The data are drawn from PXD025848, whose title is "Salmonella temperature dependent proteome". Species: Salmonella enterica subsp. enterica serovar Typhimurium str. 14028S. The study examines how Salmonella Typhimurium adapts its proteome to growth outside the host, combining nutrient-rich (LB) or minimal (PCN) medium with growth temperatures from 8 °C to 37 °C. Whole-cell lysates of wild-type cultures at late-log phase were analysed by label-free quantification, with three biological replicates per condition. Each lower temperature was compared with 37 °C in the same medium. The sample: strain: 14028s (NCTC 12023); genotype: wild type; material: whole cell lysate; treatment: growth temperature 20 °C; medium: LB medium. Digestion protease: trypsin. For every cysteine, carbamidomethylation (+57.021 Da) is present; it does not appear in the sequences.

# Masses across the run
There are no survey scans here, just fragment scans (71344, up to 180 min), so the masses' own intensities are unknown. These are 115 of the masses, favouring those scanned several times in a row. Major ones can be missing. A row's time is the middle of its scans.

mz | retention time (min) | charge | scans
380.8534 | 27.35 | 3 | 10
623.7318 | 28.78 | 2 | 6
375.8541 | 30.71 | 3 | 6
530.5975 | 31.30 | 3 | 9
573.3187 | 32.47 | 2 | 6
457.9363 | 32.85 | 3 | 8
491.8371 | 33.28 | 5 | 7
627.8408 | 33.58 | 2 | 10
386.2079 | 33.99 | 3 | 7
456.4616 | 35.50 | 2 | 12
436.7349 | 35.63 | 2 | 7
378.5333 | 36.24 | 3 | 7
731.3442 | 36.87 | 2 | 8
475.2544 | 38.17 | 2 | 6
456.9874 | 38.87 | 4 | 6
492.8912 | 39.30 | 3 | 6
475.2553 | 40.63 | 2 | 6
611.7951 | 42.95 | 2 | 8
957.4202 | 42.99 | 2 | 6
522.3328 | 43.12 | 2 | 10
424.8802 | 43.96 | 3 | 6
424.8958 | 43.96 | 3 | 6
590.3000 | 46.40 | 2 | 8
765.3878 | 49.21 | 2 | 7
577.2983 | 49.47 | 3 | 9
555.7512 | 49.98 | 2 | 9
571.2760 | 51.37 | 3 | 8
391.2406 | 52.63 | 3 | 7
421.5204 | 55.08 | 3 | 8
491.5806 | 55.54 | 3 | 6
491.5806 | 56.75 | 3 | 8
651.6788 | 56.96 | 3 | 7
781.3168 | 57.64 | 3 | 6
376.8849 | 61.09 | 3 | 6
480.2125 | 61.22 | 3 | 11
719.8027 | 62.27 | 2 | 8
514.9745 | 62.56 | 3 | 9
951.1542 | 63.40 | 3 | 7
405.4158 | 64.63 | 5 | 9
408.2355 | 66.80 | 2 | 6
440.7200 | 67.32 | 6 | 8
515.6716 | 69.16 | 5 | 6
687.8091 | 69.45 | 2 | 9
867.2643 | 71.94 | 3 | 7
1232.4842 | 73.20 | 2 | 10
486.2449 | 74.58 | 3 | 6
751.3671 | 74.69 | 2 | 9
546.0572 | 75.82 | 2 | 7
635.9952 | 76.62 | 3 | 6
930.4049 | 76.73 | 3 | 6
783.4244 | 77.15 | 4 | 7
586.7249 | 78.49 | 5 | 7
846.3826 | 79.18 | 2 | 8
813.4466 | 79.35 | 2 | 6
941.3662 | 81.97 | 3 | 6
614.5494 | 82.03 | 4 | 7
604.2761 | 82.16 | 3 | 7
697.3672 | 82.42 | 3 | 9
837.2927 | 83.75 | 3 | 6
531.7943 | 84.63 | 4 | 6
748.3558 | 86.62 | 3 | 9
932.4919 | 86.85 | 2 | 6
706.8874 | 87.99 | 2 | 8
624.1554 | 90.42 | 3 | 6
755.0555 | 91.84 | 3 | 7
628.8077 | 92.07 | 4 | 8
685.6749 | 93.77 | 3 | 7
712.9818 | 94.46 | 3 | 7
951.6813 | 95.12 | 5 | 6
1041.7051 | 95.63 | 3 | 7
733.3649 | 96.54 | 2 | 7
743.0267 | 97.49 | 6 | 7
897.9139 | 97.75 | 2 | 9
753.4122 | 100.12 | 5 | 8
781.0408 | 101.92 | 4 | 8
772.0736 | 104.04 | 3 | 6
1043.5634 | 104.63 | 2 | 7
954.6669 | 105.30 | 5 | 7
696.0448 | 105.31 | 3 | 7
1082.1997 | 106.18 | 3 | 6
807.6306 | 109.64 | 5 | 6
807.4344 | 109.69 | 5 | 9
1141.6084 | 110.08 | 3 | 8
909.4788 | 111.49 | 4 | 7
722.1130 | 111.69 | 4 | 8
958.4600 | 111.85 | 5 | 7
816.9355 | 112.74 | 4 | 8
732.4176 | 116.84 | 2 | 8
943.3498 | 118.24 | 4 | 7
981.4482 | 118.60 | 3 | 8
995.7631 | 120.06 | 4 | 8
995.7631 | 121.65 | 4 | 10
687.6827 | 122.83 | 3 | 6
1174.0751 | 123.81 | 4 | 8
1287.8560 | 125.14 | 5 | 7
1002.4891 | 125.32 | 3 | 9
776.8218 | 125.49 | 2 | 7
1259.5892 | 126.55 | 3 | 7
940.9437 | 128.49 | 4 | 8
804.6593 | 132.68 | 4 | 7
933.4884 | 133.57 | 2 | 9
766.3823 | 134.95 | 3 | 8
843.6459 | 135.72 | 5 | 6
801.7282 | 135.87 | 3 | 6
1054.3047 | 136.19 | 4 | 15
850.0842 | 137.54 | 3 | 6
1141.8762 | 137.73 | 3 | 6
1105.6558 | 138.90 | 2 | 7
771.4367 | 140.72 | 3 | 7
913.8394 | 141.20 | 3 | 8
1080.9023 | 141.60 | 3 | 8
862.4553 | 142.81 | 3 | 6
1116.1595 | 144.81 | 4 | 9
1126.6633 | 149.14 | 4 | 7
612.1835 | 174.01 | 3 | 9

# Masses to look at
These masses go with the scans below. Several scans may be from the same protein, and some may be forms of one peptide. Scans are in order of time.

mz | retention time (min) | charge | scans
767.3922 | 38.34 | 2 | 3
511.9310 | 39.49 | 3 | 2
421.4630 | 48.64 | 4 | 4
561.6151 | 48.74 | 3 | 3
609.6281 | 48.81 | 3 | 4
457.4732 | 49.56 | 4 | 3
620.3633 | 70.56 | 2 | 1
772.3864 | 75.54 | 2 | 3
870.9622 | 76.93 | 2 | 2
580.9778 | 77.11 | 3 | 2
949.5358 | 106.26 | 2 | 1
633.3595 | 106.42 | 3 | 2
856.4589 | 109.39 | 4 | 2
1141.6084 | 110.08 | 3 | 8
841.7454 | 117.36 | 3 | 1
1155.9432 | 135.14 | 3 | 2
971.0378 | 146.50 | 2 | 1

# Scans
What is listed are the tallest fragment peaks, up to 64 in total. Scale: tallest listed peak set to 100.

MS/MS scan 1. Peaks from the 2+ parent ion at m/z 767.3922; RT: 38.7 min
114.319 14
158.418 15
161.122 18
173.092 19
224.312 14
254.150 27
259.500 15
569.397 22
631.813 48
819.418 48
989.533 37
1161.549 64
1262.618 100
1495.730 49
Annotated peaks: 819.42 -> y7 | 989.53 -> y9 +GL | 1262.62 -> y12 +TGD | 631.81 -> y12²⁺ | 173.09 -> b2 +AT | 254.15 -> b3-H2O
Sequence: ATVTGDGLSQEAKEK, strong, 90%

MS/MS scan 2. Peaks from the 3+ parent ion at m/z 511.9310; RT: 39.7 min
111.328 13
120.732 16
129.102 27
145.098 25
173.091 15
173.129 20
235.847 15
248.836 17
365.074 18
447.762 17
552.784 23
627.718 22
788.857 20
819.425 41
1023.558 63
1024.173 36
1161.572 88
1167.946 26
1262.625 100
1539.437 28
The same neutral mass as scan 1, at another charge. Shared peaks include scan 1's b2, y7 and y12.
Annotated peaks: 819.43 -> y7 | 552.78 -> y10²⁺ +DGL | 1161.57 -> y11 +G | 1262.63 -> y12 +T | 173.09 -> b2 +AT | 129.10 -> y1-H2O | 145.10 -> a2
Sequence: ATVTGDGLSQEAKEK, strong, 90%

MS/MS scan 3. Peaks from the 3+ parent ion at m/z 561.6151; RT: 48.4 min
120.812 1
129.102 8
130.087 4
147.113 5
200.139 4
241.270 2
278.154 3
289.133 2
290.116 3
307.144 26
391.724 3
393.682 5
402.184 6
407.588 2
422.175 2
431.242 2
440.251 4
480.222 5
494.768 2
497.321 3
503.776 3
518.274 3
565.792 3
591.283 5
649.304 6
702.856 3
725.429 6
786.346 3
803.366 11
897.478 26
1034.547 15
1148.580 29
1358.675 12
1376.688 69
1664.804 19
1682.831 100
Annotated peaks: 147.11 -> y1 +K | 307.14 -> y2 +C | 422.18 -> y3 +D | 649.30 -> y5 +NI | 786.35 -> y6 +H | 393.68 -> y6²⁺ | 497.32 -> b4 | 725.43 -> b6 +VE | 391.72 -> b7²⁺ +G | 897.48 -> b8 +D | 1034.55 -> b9 +H | 1148.58 -> b10 +N | 1376.69 -> b12 +ID | 129.10 -> y1-H2O | 130.09 -> y1-NH3 | 289.13 -> y2-H2O | 290.12 -> y2-NH3 | 565.79 -> b10-H2O²⁺ | 1358.68 -> b12-H2O | 200.14 -> a2 | 1682.83 -> precursor | 480.22 -> DHNI internal
Sequence: NIRLVEGDHNIDCK, very strong, 99%

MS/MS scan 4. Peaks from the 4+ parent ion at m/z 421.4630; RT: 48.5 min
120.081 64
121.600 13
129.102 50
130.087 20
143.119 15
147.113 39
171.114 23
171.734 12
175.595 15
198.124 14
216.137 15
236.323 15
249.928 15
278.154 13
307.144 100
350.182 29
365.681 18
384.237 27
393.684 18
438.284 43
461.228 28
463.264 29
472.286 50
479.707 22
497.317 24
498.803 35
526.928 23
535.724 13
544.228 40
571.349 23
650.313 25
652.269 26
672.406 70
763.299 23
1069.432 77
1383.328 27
Same neutral mass as scan 3, at another charge and at about the same time. Recurring here: scan 3's b4, y1, y2 and y6²⁺.
Annotated peaks: 147.11 -> y1 +K | 307.14 -> y2 +C | 393.68 -> y6²⁺ | 479.71 -> y8²⁺ +GD | 544.23 -> y9²⁺ +E | 384.24 -> b3 +NIR | 497.32 -> b4 +L | 129.10 -> y1-H2O | 130.09 -> y1-NH3 | 1069.43 -> y9-H2O
Sequence: NIRLVEGDHNIDCK, very strong, 99%

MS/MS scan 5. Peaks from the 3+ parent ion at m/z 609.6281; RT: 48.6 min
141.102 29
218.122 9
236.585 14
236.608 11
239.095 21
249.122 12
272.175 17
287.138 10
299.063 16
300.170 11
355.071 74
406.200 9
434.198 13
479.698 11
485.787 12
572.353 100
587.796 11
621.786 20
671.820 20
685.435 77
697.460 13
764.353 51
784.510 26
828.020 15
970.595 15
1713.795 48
Annotated peaks: 621.79 -> y11²⁺ | 764.35 -> y14²⁺ +DAV | 1713.80 -> y15 +W | 300.17 -> b2 +LW | 272.18 -> a2
Sequence: LWDAVTANHDKDDQAK, weak, 60%; else none of these, weak, 40%

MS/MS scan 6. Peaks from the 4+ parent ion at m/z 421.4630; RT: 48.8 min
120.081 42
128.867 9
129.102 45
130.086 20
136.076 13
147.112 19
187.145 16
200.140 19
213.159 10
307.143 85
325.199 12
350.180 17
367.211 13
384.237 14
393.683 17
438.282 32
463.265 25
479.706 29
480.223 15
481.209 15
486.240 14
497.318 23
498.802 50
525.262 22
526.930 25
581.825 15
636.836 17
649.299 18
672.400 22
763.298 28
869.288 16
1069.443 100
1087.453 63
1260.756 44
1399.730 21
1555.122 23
The same precursor as scan 4 and at about the same time. Recurring here: that scan's b3, b4, y1, y2, y6²⁺ and y8²⁺.
Annotated peaks: 147.11 -> y1 +K | 307.14 -> y2 +C | 649.30 -> y5 +NID | 393.68 -> y6²⁺ +H | 479.71 -> y8²⁺ +GD | 1087.45 -> y9 +E | 384.24 -> b3 +NIR | 497.32 -> b4 +L | 129.10 -> y1-H2O | 130.09 -> y1-NH3 | 1069.44 -> y9-H2O | 367.21 -> b3-NH3 | 200.14 -> a2 | 213.16 -> LV internal | 480.22 -> DHNI internal
Sequence: NIRLVEGDHNIDCK, very strong, 99%

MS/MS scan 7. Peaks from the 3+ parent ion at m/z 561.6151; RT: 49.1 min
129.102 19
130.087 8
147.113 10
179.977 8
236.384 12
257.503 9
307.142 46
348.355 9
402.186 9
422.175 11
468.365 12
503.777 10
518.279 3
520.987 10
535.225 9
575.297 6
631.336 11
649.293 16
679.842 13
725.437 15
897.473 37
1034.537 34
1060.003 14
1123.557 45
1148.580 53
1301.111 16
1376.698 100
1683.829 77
Same precursor as scan 3. Shared peaks include that scan's b8, b9, b10, b12, y1, y2, y3 and y5.
Annotated peaks: 147.11 -> y1 +K | 307.14 -> y2 +C | 422.18 -> y3 +D | 649.29 -> y5 +NI | 725.44 -> b6 | 897.47 -> b8 +GD | 1034.54 -> b9 +H | 1148.58 -> b10 +N | 631.34 -> b11²⁺ +I | 1376.70 -> b12 +D | 129.10 -> y1-H2O | 130.09 -> y1-NH3 | 535.23 -> y9-H2O²⁺ | 679.84 -> b12-H2O²⁺
Sequence: NIRLVEGDHNIDCK, very strong, 99%

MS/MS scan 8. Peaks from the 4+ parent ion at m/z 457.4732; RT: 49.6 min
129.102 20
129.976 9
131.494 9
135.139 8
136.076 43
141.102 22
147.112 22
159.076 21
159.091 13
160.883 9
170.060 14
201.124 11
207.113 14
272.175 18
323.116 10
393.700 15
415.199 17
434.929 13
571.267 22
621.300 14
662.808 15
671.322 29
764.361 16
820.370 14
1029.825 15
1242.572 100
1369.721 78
Annotated peaks: 147.11 -> y1 +K | 571.27 -> y10²⁺ | 1242.57 -> y11 +T | 671.32 -> y12²⁺ +V | 764.36 -> y14²⁺ +DA | 415.20 -> b3 +LWD | 129.10 -> y1-H2O | 201.12 -> y2-NH3 | 662.81 -> y12-NH3²⁺ | 272.18 -> a2 | 159.09 -> W immonium
Sequence: LWDAVTANHDKDDQAK, strong, 90%

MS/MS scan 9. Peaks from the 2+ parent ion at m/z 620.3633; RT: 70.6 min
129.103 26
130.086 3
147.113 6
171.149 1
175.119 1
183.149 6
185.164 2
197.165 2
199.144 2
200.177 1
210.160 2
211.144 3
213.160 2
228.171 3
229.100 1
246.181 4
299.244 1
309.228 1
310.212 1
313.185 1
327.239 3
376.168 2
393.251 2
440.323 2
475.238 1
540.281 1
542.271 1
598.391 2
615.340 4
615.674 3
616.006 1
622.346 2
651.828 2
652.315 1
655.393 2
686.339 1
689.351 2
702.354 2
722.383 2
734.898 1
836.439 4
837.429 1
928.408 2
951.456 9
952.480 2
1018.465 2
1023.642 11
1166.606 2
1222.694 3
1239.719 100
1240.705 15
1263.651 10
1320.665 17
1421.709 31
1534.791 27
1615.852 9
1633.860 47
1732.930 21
Annotated peaks: no assignments
Sequence: unknown
Some peaks fit a peptide that may have been co-isolated: KVVLTGPSKDNTPMFVK (3+), giving 147.11 -> y1 | 228.17 -> b2 | 246.18 -> y2 | 327.24 -> b3 | 393.25 -> y3 | 440.32 -> b4 | 598.39 -> b6 | 836.44 -> y7 | 951.46 -> y8 | 1320.67 -> y12 | 1421.71 -> y13 | 1534.79 -> y14 | 1615.85 -> b15 | 1633.86 -> y15 | 1732.93 -> y16

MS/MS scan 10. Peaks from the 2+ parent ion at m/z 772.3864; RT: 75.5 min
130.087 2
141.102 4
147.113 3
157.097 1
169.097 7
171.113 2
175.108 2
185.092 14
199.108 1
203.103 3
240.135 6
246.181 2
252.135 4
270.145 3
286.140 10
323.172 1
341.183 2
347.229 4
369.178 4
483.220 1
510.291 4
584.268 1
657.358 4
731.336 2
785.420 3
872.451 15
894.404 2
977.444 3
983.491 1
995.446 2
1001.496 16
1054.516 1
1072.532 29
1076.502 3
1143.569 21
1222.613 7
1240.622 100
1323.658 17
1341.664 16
Annotated peaks: 147.11 -> y1 +K | 246.18 -> y2 +V | 347.23 -> y3 +T | 510.29 -> y4 +Y | 657.36 -> y5 +F | 785.42 -> y6 +Q | 872.45 -> y7 +S | 1001.50 -> y8 +E | 1072.53 -> y9 +A | 1143.57 -> y10 +A | 1240.62 -> y11 +P | 1341.66 -> y12 +T | 203.10 -> b2 +TT | 130.09 -> y1-NH3 | 983.49 -> y8-H2O | 1054.52 -> y9-H2O | 1222.61 -> y11-H2O | 1323.66 -> y12-H2O | 185.09 -> b2-H2O | 286.14 -> b3-H2O | 175.11 -> a2 | 141.10 -> PA-CO internal | 169.10 -> PA internal | 171.11 -> TP-CO internal | 199.11 -> TP internal | 240.14 -> PAA internal | 252.14 -> TPA-H2O internal | 270.15 -> TPA internal | 341.18 -> TPAA internal | 369.18 -> PAAE internal | 584.27 -> PAAESQ internal
Sequence: TTTPAAESQFYTVK, very strong, 99%

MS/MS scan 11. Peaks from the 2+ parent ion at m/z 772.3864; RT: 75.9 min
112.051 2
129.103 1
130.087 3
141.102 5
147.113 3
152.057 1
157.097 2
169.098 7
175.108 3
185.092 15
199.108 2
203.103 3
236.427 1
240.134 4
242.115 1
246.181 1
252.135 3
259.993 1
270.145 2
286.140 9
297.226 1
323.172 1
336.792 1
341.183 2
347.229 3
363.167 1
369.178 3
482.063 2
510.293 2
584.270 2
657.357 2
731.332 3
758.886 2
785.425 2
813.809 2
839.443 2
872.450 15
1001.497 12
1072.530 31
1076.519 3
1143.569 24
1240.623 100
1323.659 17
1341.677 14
The same precursor as scan 10 and at about the same time. Recurring here: scan 10's y5, y6, y7, y8, y9, y10, y11 and y12.
Annotated peaks: 147.11 -> y1 +K | 246.18 -> y2 +V | 347.23 -> y3 +T | 510.29 -> y4 +Y | 657.36 -> y5 +F | 785.43 -> y6 +Q | 872.45 -> y7 +S | 1001.50 -> y8 +E | 1072.53 -> y9 +A | 1143.57 -> y10 +A | 1240.62 -> y11 +P | 1341.68 -> y12 +T | 203.10 -> b2 +TT | 129.10 -> y1-H2O | 130.09 -> y1-NH3 | 1323.66 -> y12-H2O | 185.09 -> b2-H2O | 286.14 -> b3-H2O | 175.11 -> a2 | 141.10 -> PA-CO internal | 169.10 -> PA internal | 199.11 -> TP internal | 240.13 -> PAA internal | 252.14 -> TPA-H2O internal | 270.15 -> TPA internal | 341.18 -> TPAA internal | 363.17 -> SQF internal | 369.18 -> PAAE internal | 584.27 -> PAAESQ internal
Sequence: TTTPAAESQFYTVK, very strong, 99%

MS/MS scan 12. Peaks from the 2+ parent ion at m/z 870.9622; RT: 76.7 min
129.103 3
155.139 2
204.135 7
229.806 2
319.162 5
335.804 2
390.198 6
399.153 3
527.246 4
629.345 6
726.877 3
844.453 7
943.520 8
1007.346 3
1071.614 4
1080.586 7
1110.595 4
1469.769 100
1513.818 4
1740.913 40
Annotated peaks: 204.14 -> y2 +GK | 319.16 -> y3 +D | 390.20 -> y4 +A | 844.45 -> y8 | 943.52 -> y9 +V | 1071.61 -> y10 +K | 629.35 -> y12²⁺ +AD | 1469.77 -> y14 +PD | 1110.60 -> b11 | 129.10 -> y1-H2O | 726.88 -> y14-NH3²⁺ | 1740.91 -> precursor | 399.15 -> PDAD internal | 527.25 -> PDADK internal
Sequence: TGIPDADKVNVQIADGK, very strong, 99%

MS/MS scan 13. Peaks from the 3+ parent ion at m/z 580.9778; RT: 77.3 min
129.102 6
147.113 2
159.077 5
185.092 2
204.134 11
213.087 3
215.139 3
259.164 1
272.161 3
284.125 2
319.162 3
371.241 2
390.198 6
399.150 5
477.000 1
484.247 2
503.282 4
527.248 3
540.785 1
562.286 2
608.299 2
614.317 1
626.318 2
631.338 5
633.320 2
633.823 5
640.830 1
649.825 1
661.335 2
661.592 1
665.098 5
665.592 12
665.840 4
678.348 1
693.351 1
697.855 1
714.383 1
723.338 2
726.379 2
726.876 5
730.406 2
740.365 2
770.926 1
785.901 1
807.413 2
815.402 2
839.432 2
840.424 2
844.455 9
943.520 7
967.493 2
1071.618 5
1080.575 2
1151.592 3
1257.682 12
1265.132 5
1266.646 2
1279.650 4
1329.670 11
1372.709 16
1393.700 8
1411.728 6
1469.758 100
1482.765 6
Same neutral mass as scan 12, in a different charge state. The peaks in common include scan 12's y2, y3, y4, y8, y9, y10 and y14.
Annotated peaks: 147.11 -> y1 +K | 204.13 -> y2 +G | 319.16 -> y3 +D | 390.20 -> y4 +A | 503.28 -> y5 +I | 631.34 -> y6 +Q | 730.41 -> y7 +V | 844.46 -> y8 +N | 943.52 -> y9 +V | 1071.62 -> y10 +K | 1257.68 -> y12 +AD | 1372.71 -> y13 +D | 1469.76 -> y14 +P | 159.08 -> b2 +TG | 272.16 -> b3 +I | 129.10 -> y1-H2O | 614.32 -> y6-NH3 | 678.35 -> y13-NH3²⁺ | 726.38 -> y14-H2O²⁺ | 726.88 -> y14-NH3²⁺ | 185.09 -> PD-CO internal | 213.09 -> PD internal | 284.13 -> PDA internal | 399.15 -> PDAD internal | 527.25 -> PDADK internal | 626.32 -> PDADKV internal
Sequence: TGIPDADKVNVQIADGK, very strong, 99%

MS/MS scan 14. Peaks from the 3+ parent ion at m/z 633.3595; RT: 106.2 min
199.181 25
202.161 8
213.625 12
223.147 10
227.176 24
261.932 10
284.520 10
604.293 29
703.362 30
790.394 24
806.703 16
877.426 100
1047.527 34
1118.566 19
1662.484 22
Annotated peaks: 604.29 -> y5 | 703.36 -> y6 +V | 790.39 -> y7 +S | 877.43 -> y8 +S | 1047.53 -> y10 +GI | 1118.57 -> y11 +A | 227.18 -> b2 +IL | 199.18 -> a2
Sequence: ILVAVGNIAGISSVDDQVK, strong, 90%

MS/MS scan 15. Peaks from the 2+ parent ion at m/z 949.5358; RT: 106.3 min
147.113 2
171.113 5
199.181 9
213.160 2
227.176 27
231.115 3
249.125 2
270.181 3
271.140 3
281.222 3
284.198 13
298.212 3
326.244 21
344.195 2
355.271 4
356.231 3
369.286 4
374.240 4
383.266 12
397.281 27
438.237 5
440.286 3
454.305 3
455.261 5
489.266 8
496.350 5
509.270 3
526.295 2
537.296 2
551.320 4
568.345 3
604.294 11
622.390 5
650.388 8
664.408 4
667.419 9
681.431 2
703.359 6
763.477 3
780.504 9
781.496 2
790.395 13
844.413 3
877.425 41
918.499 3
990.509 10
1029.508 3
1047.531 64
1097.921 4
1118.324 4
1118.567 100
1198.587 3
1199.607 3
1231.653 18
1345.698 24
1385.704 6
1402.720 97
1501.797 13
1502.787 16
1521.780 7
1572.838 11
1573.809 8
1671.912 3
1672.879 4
Same neutral mass as scan 14, in a different charge state and at about the same time. Recurring here: that scan's b2, y5, y6, y7, y8, y10 and y11.
Annotated peaks: 147.11 -> y1 +K | 374.24 -> y3 +QV | 489.27 -> y4 +D | 604.29 -> y5 +D | 703.36 -> y6 +V | 790.40 -> y7 +S | 877.43 -> y8 +S | 990.51 -> y9 +I | 1047.53 -> y10 +G | 1118.57 -> y11 +A | 1231.65 -> y12 +I | 1345.70 -> y13 +N | 1402.72 -> y14 +G | 1501.80 -> y15 +V | 1572.84 -> y16 +A | 227.18 -> b2 +IL | 326.24 -> b3 +V | 397.28 -> b4 +A | 496.35 -> b5 +V | 667.42 -> b7 +GN | 780.50 -> b8 +I | 356.23 -> y3-H2O | 1385.70 -> y14-NH3 | 650.39 -> b7-NH3 | 763.48 -> b8-NH3 | 199.18 -> a2 | 369.29 -> a4 | 171.11 -> VA internal | 213.16 -> LV internal | 270.18 -> VAV internal | 271.14 -> VGN internal | 284.20 -> LVA internal | 383.27 -> LVAV internal
Sequence: ILVAVGNIAGISSVDDQVK, very strong, 99%

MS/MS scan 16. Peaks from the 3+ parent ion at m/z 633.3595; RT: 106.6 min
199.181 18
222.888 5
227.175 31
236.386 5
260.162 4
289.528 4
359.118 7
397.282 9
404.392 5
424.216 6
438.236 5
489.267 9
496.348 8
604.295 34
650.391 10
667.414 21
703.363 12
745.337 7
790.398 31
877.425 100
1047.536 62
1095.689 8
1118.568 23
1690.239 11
The same precursor as scan 14 and at about the same time. Recurring here: scan 14's b2, y5, y6, y7, y8, y10 and y11.
Annotated peaks: 489.27 -> y4 | 604.30 -> y5 +D | 703.36 -> y6 +V | 790.40 -> y7 +S | 877.43 -> y8 +S | 1047.54 -> y10 +GI | 1118.57 -> y11 +A | 227.18 -> b2 +IL | 397.28 -> b4 +VA | 496.35 -> b5 +V | 667.41 -> b7 +GN | 650.39 -> b7-NH3 | 199.18 -> a2 | 359.12 -> DDQ internal
Sequence: ILVAVGNIAGISSVDDQVK, very strong, 99%

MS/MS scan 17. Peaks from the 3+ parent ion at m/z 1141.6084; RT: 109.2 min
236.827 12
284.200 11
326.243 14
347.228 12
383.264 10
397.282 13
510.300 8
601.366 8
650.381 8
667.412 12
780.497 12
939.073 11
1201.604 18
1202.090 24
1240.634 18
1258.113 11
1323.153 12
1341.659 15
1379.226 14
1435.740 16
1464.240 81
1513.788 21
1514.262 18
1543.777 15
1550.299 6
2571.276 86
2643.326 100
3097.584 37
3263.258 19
Against scan 15, this peptide measures about 1524.75 Da heavier. Recurring here: scan 15's b3, b4, b7 and b8. Moved by the same mass: that scan's y11 to 2643.33 (y25 here), y16 to 3097.58 (y30 here).
Annotated peaks: 347.23 -> y3 +TVK | 510.30 -> y4 +Y | 1240.63 -> y11 | 1341.66 -> y12 +T | 1543.78 -> y14 +TT | 1201.60 -> y22²⁺ | 1258.11 -> y23²⁺ +I | 2643.33 -> y25 +AG | 1435.74 -> y27²⁺ +NI | 1464.24 -> y28²⁺ +G | 1513.79 -> y29²⁺ +V | 3097.58 -> y30 +A | 326.24 -> b3 +ILV | 397.28 -> b4 +A | 667.41 -> b7 +VGN | 780.50 -> b8 +I | 650.38 -> b7-NH3 | 284.20 -> LVA internal | 383.26 -> LVAV internal
Sequence: ILVAVGNIAGISSVDDQVKTTTPAAESQFYTVK, strong, 90%

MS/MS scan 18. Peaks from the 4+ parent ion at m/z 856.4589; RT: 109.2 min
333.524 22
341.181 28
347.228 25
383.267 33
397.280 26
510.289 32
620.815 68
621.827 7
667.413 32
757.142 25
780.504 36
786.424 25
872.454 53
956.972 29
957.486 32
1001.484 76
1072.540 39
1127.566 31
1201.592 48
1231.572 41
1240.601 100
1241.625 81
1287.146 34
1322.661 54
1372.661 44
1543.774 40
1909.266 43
Same neutral mass as scan 17, at another charge and at about the same time. The peaks in common include scan 17's b4, b7, b8, y3, y4, y14 and y22²⁺.
Annotated peaks: 347.23 -> y3 +TVK | 510.29 -> y4 +Y | 872.45 -> y7 +SQF | 1001.48 -> y8 +E | 1072.54 -> y9 +A | 1240.60 -> y11 +PA | 620.82 -> y11²⁺ | 1543.77 -> y14 +TTT | 1201.59 -> y22²⁺ | 957.49 -> y27³⁺ | 397.28 -> b4 | 667.41 -> b7 +VGN | 780.50 -> b8 +I | 341.18 -> TPAA internal | 383.27 -> LVAV internal
Sequence: ILVAVGNIAGISSVDDQVKTTTPAAESQFYTVK, strong, 90%

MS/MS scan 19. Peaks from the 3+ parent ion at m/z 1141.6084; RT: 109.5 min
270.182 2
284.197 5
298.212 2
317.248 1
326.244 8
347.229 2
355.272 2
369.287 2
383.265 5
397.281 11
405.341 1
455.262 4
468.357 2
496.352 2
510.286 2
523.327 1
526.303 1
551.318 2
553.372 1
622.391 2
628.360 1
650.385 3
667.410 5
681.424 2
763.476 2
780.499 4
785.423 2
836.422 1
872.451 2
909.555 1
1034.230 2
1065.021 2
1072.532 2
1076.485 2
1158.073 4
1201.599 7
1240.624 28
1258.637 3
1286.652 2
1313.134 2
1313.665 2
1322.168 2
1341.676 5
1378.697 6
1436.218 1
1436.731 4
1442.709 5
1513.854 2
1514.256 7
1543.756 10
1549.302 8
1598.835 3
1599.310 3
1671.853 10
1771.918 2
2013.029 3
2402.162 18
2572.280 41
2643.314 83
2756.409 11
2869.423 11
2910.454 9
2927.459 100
The same precursor as scan 17 and at about the same time. Recurring here: scan 17's b7, b8, y3, y11, y12, y14, y22²⁺ and y25.
Annotated peaks: 347.23 -> y3 +TVK | 510.29 -> y4 +Y | 785.42 -> y6 +QF | 872.45 -> y7 +S | 1072.53 -> y9 +AE | 1240.62 -> y11 +PA | 1341.68 -> y12 +T | 1442.71 -> y13 +T | 1543.76 -> y14 +T | 1671.85 -> y15 +K | 836.42 -> y15²⁺ | 1065.02 -> y19²⁺ | 1158.07 -> y21²⁺ +SV | 2402.16 -> y22 +S | 1201.60 -> y22²⁺ | 2572.28 -> y24 +GI | 1286.65 -> y24²⁺ | 2643.31 -> y25 +A | 1322.17 -> y25²⁺ | 2756.41 -> y26 +I | 1378.70 -> y26²⁺ | 2927.46 -> y28 +GN | 1549.30 -> y30²⁺ +AV | 1598.84 -> y31²⁺ +V | 326.24 -> b3 +ILV | 397.28 -> b4 +A | 496.35 -> b5 +V | 553.37 -> b6 +G | 667.41 -> b7 +N | 780.50 -> b8 +I | 1313.13 -> y25-H2O²⁺ | 1313.67 -> y25-NH3²⁺ | 2910.45 -> y28-NH3 | 650.39 -> b7-NH3 | 763.48 -> b8-NH3 | 369.29 -> a4 | 468.36 -> a5 | 270.18 -> VAV internal | 284.20 -> LVA internal | 383.27 -> LVAV internal
Sequence: ILVAVGNIAGISSVDDQVKTTTPAAESQFYTVK, very strong, 99%

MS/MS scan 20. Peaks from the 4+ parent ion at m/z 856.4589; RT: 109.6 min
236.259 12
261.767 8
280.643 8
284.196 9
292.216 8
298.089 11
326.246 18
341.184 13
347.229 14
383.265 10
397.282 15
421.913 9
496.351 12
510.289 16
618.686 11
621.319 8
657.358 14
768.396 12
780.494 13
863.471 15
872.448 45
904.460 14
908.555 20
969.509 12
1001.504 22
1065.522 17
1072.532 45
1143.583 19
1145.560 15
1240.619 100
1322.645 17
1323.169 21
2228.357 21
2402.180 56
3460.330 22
The same precursor as scan 18 and at about the same time. The peaks in common include that scan's b4, b8, y3, y4, y7, y8, y9 and y11.
Annotated peaks: 347.23 -> y3 +TVK | 510.29 -> y4 +Y | 657.36 -> y5 +F | 872.45 -> y7 +SQ | 1001.50 -> y8 +E | 1072.53 -> y9 +A | 1143.58 -> y10 +A | 1240.62 -> y11 +P | 2402.18 -> y22 | 326.25 -> b3 +ILV | 397.28 -> b4 +A | 496.35 -> b5 +V | 780.49 -> b8 +GNI | 908.56 -> b10 +AG | 768.40 -> y6-NH3 | 284.20 -> LVA internal | 341.18 -> TPAA internal | 383.27 -> LVAV internal
Sequence: ILVAVGNIAGISSVDDQVKTTTPAAESQFYTVK, strong, 90%

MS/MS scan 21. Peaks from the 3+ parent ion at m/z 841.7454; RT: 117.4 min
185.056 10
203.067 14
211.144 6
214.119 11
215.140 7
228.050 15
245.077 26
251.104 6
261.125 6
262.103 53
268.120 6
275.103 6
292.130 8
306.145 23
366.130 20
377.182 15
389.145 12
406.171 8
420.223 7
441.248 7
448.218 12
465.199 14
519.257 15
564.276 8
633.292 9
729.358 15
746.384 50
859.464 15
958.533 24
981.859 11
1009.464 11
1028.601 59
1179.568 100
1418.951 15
Annotated peaks: no assignments
Sequence: not identified
Some peaks fit a peptide that may have been co-isolated: AAYAAANLLVSDYVNE (2+), giving 262.10 -> y2 | 306.15 -> b3 | 377.18 -> b4 | 448.22 -> b5 | 519.26 -> b6 | 746.38 -> b8 | 859.46 -> b9 | 958.53 -> b10

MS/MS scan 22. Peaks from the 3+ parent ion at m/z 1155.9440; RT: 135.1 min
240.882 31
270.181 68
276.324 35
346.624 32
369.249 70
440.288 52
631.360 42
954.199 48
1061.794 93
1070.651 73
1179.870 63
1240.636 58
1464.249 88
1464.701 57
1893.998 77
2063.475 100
Annotated peaks: 1240.64 -> y11 | 1464.25 -> y28²⁺ | 270.18 -> b2 +(carb)-IL | 369.25 -> b3 +V | 440.29 -> b4 +A
Sequence: (carb)-ILVAVGNIAGISSVDDQVKTTTPAAESQFYTVK, weak, 40%; else none of these, weak, 60%

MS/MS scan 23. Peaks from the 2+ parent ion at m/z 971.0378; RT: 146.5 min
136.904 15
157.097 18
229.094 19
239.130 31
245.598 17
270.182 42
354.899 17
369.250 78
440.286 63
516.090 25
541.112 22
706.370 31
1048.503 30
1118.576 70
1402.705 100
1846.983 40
Annotated peaks: 1118.58 -> y11 | 1402.71 -> y14 +GNI | 157.10 -> b1 +(carb)-I | 270.18 -> b2 +L | 369.25 -> b3 +V | 440.29 -> b4 +A
Sequence: (carb)-ILVAVGNIAGISSVDDQVK, weak, 40%; else none of these, weak, 60%

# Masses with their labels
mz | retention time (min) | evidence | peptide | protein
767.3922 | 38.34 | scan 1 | ATVTGDGLSQEAKEK | ygaU
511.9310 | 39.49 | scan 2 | ATVTGDGLSQEAKEK | ygaU
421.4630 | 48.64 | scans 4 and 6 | NIRLVEGDHNIDCK | phnA
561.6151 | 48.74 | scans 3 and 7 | NIRLVEGDHNIDCK | phnA
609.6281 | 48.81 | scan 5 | LWDAVTANHDKDDQAK (uncertain) | ygaU, if the peptide is right
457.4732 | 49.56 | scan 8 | LWDAVTANHDKDDQAK | ygaU
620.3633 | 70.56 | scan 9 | unknown | -
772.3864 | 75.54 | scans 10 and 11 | TTTPAAESQFYTVK | ygaU
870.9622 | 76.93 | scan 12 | TGIPDADKVNVQIADGK | ygaU
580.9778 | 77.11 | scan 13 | TGIPDADKVNVQIADGK | ygaU
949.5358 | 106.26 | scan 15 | ILVAVGNIAGISSVDDQVK | ygaU
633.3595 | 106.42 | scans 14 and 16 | ILVAVGNIAGISSVDDQVK | ygaU
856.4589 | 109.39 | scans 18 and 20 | ILVAVGNIAGISSVDDQVKTTTPAAESQFYTVK | ygaU
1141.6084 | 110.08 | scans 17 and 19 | ILVAVGNIAGISSVDDQVKTTTPAAESQFYTVK | ygaU
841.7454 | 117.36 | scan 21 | unknown | -
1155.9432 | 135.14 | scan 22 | (carb)-ILVAVGNIAGISSVDDQVKTTTPAAESQFYTVK (only a guess) | ygaU, if the peptide is right
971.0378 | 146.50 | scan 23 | (carb)-ILVAVGNIAGISSVDDQVK (only a guess) | ygaU, if the peptide is right

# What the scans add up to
- Scans 1, 2, 8, 10, 11, 12, 13, 14, 15, 16, 17, 18, 19 and 20: 6 peptides of Potassium binding protein Kbp (ygaU, A0A0F6B5J6). These scans cover residues 14-29 and 38-102 of its 149 residues. Scans 5, 22 and 23 may belong here too.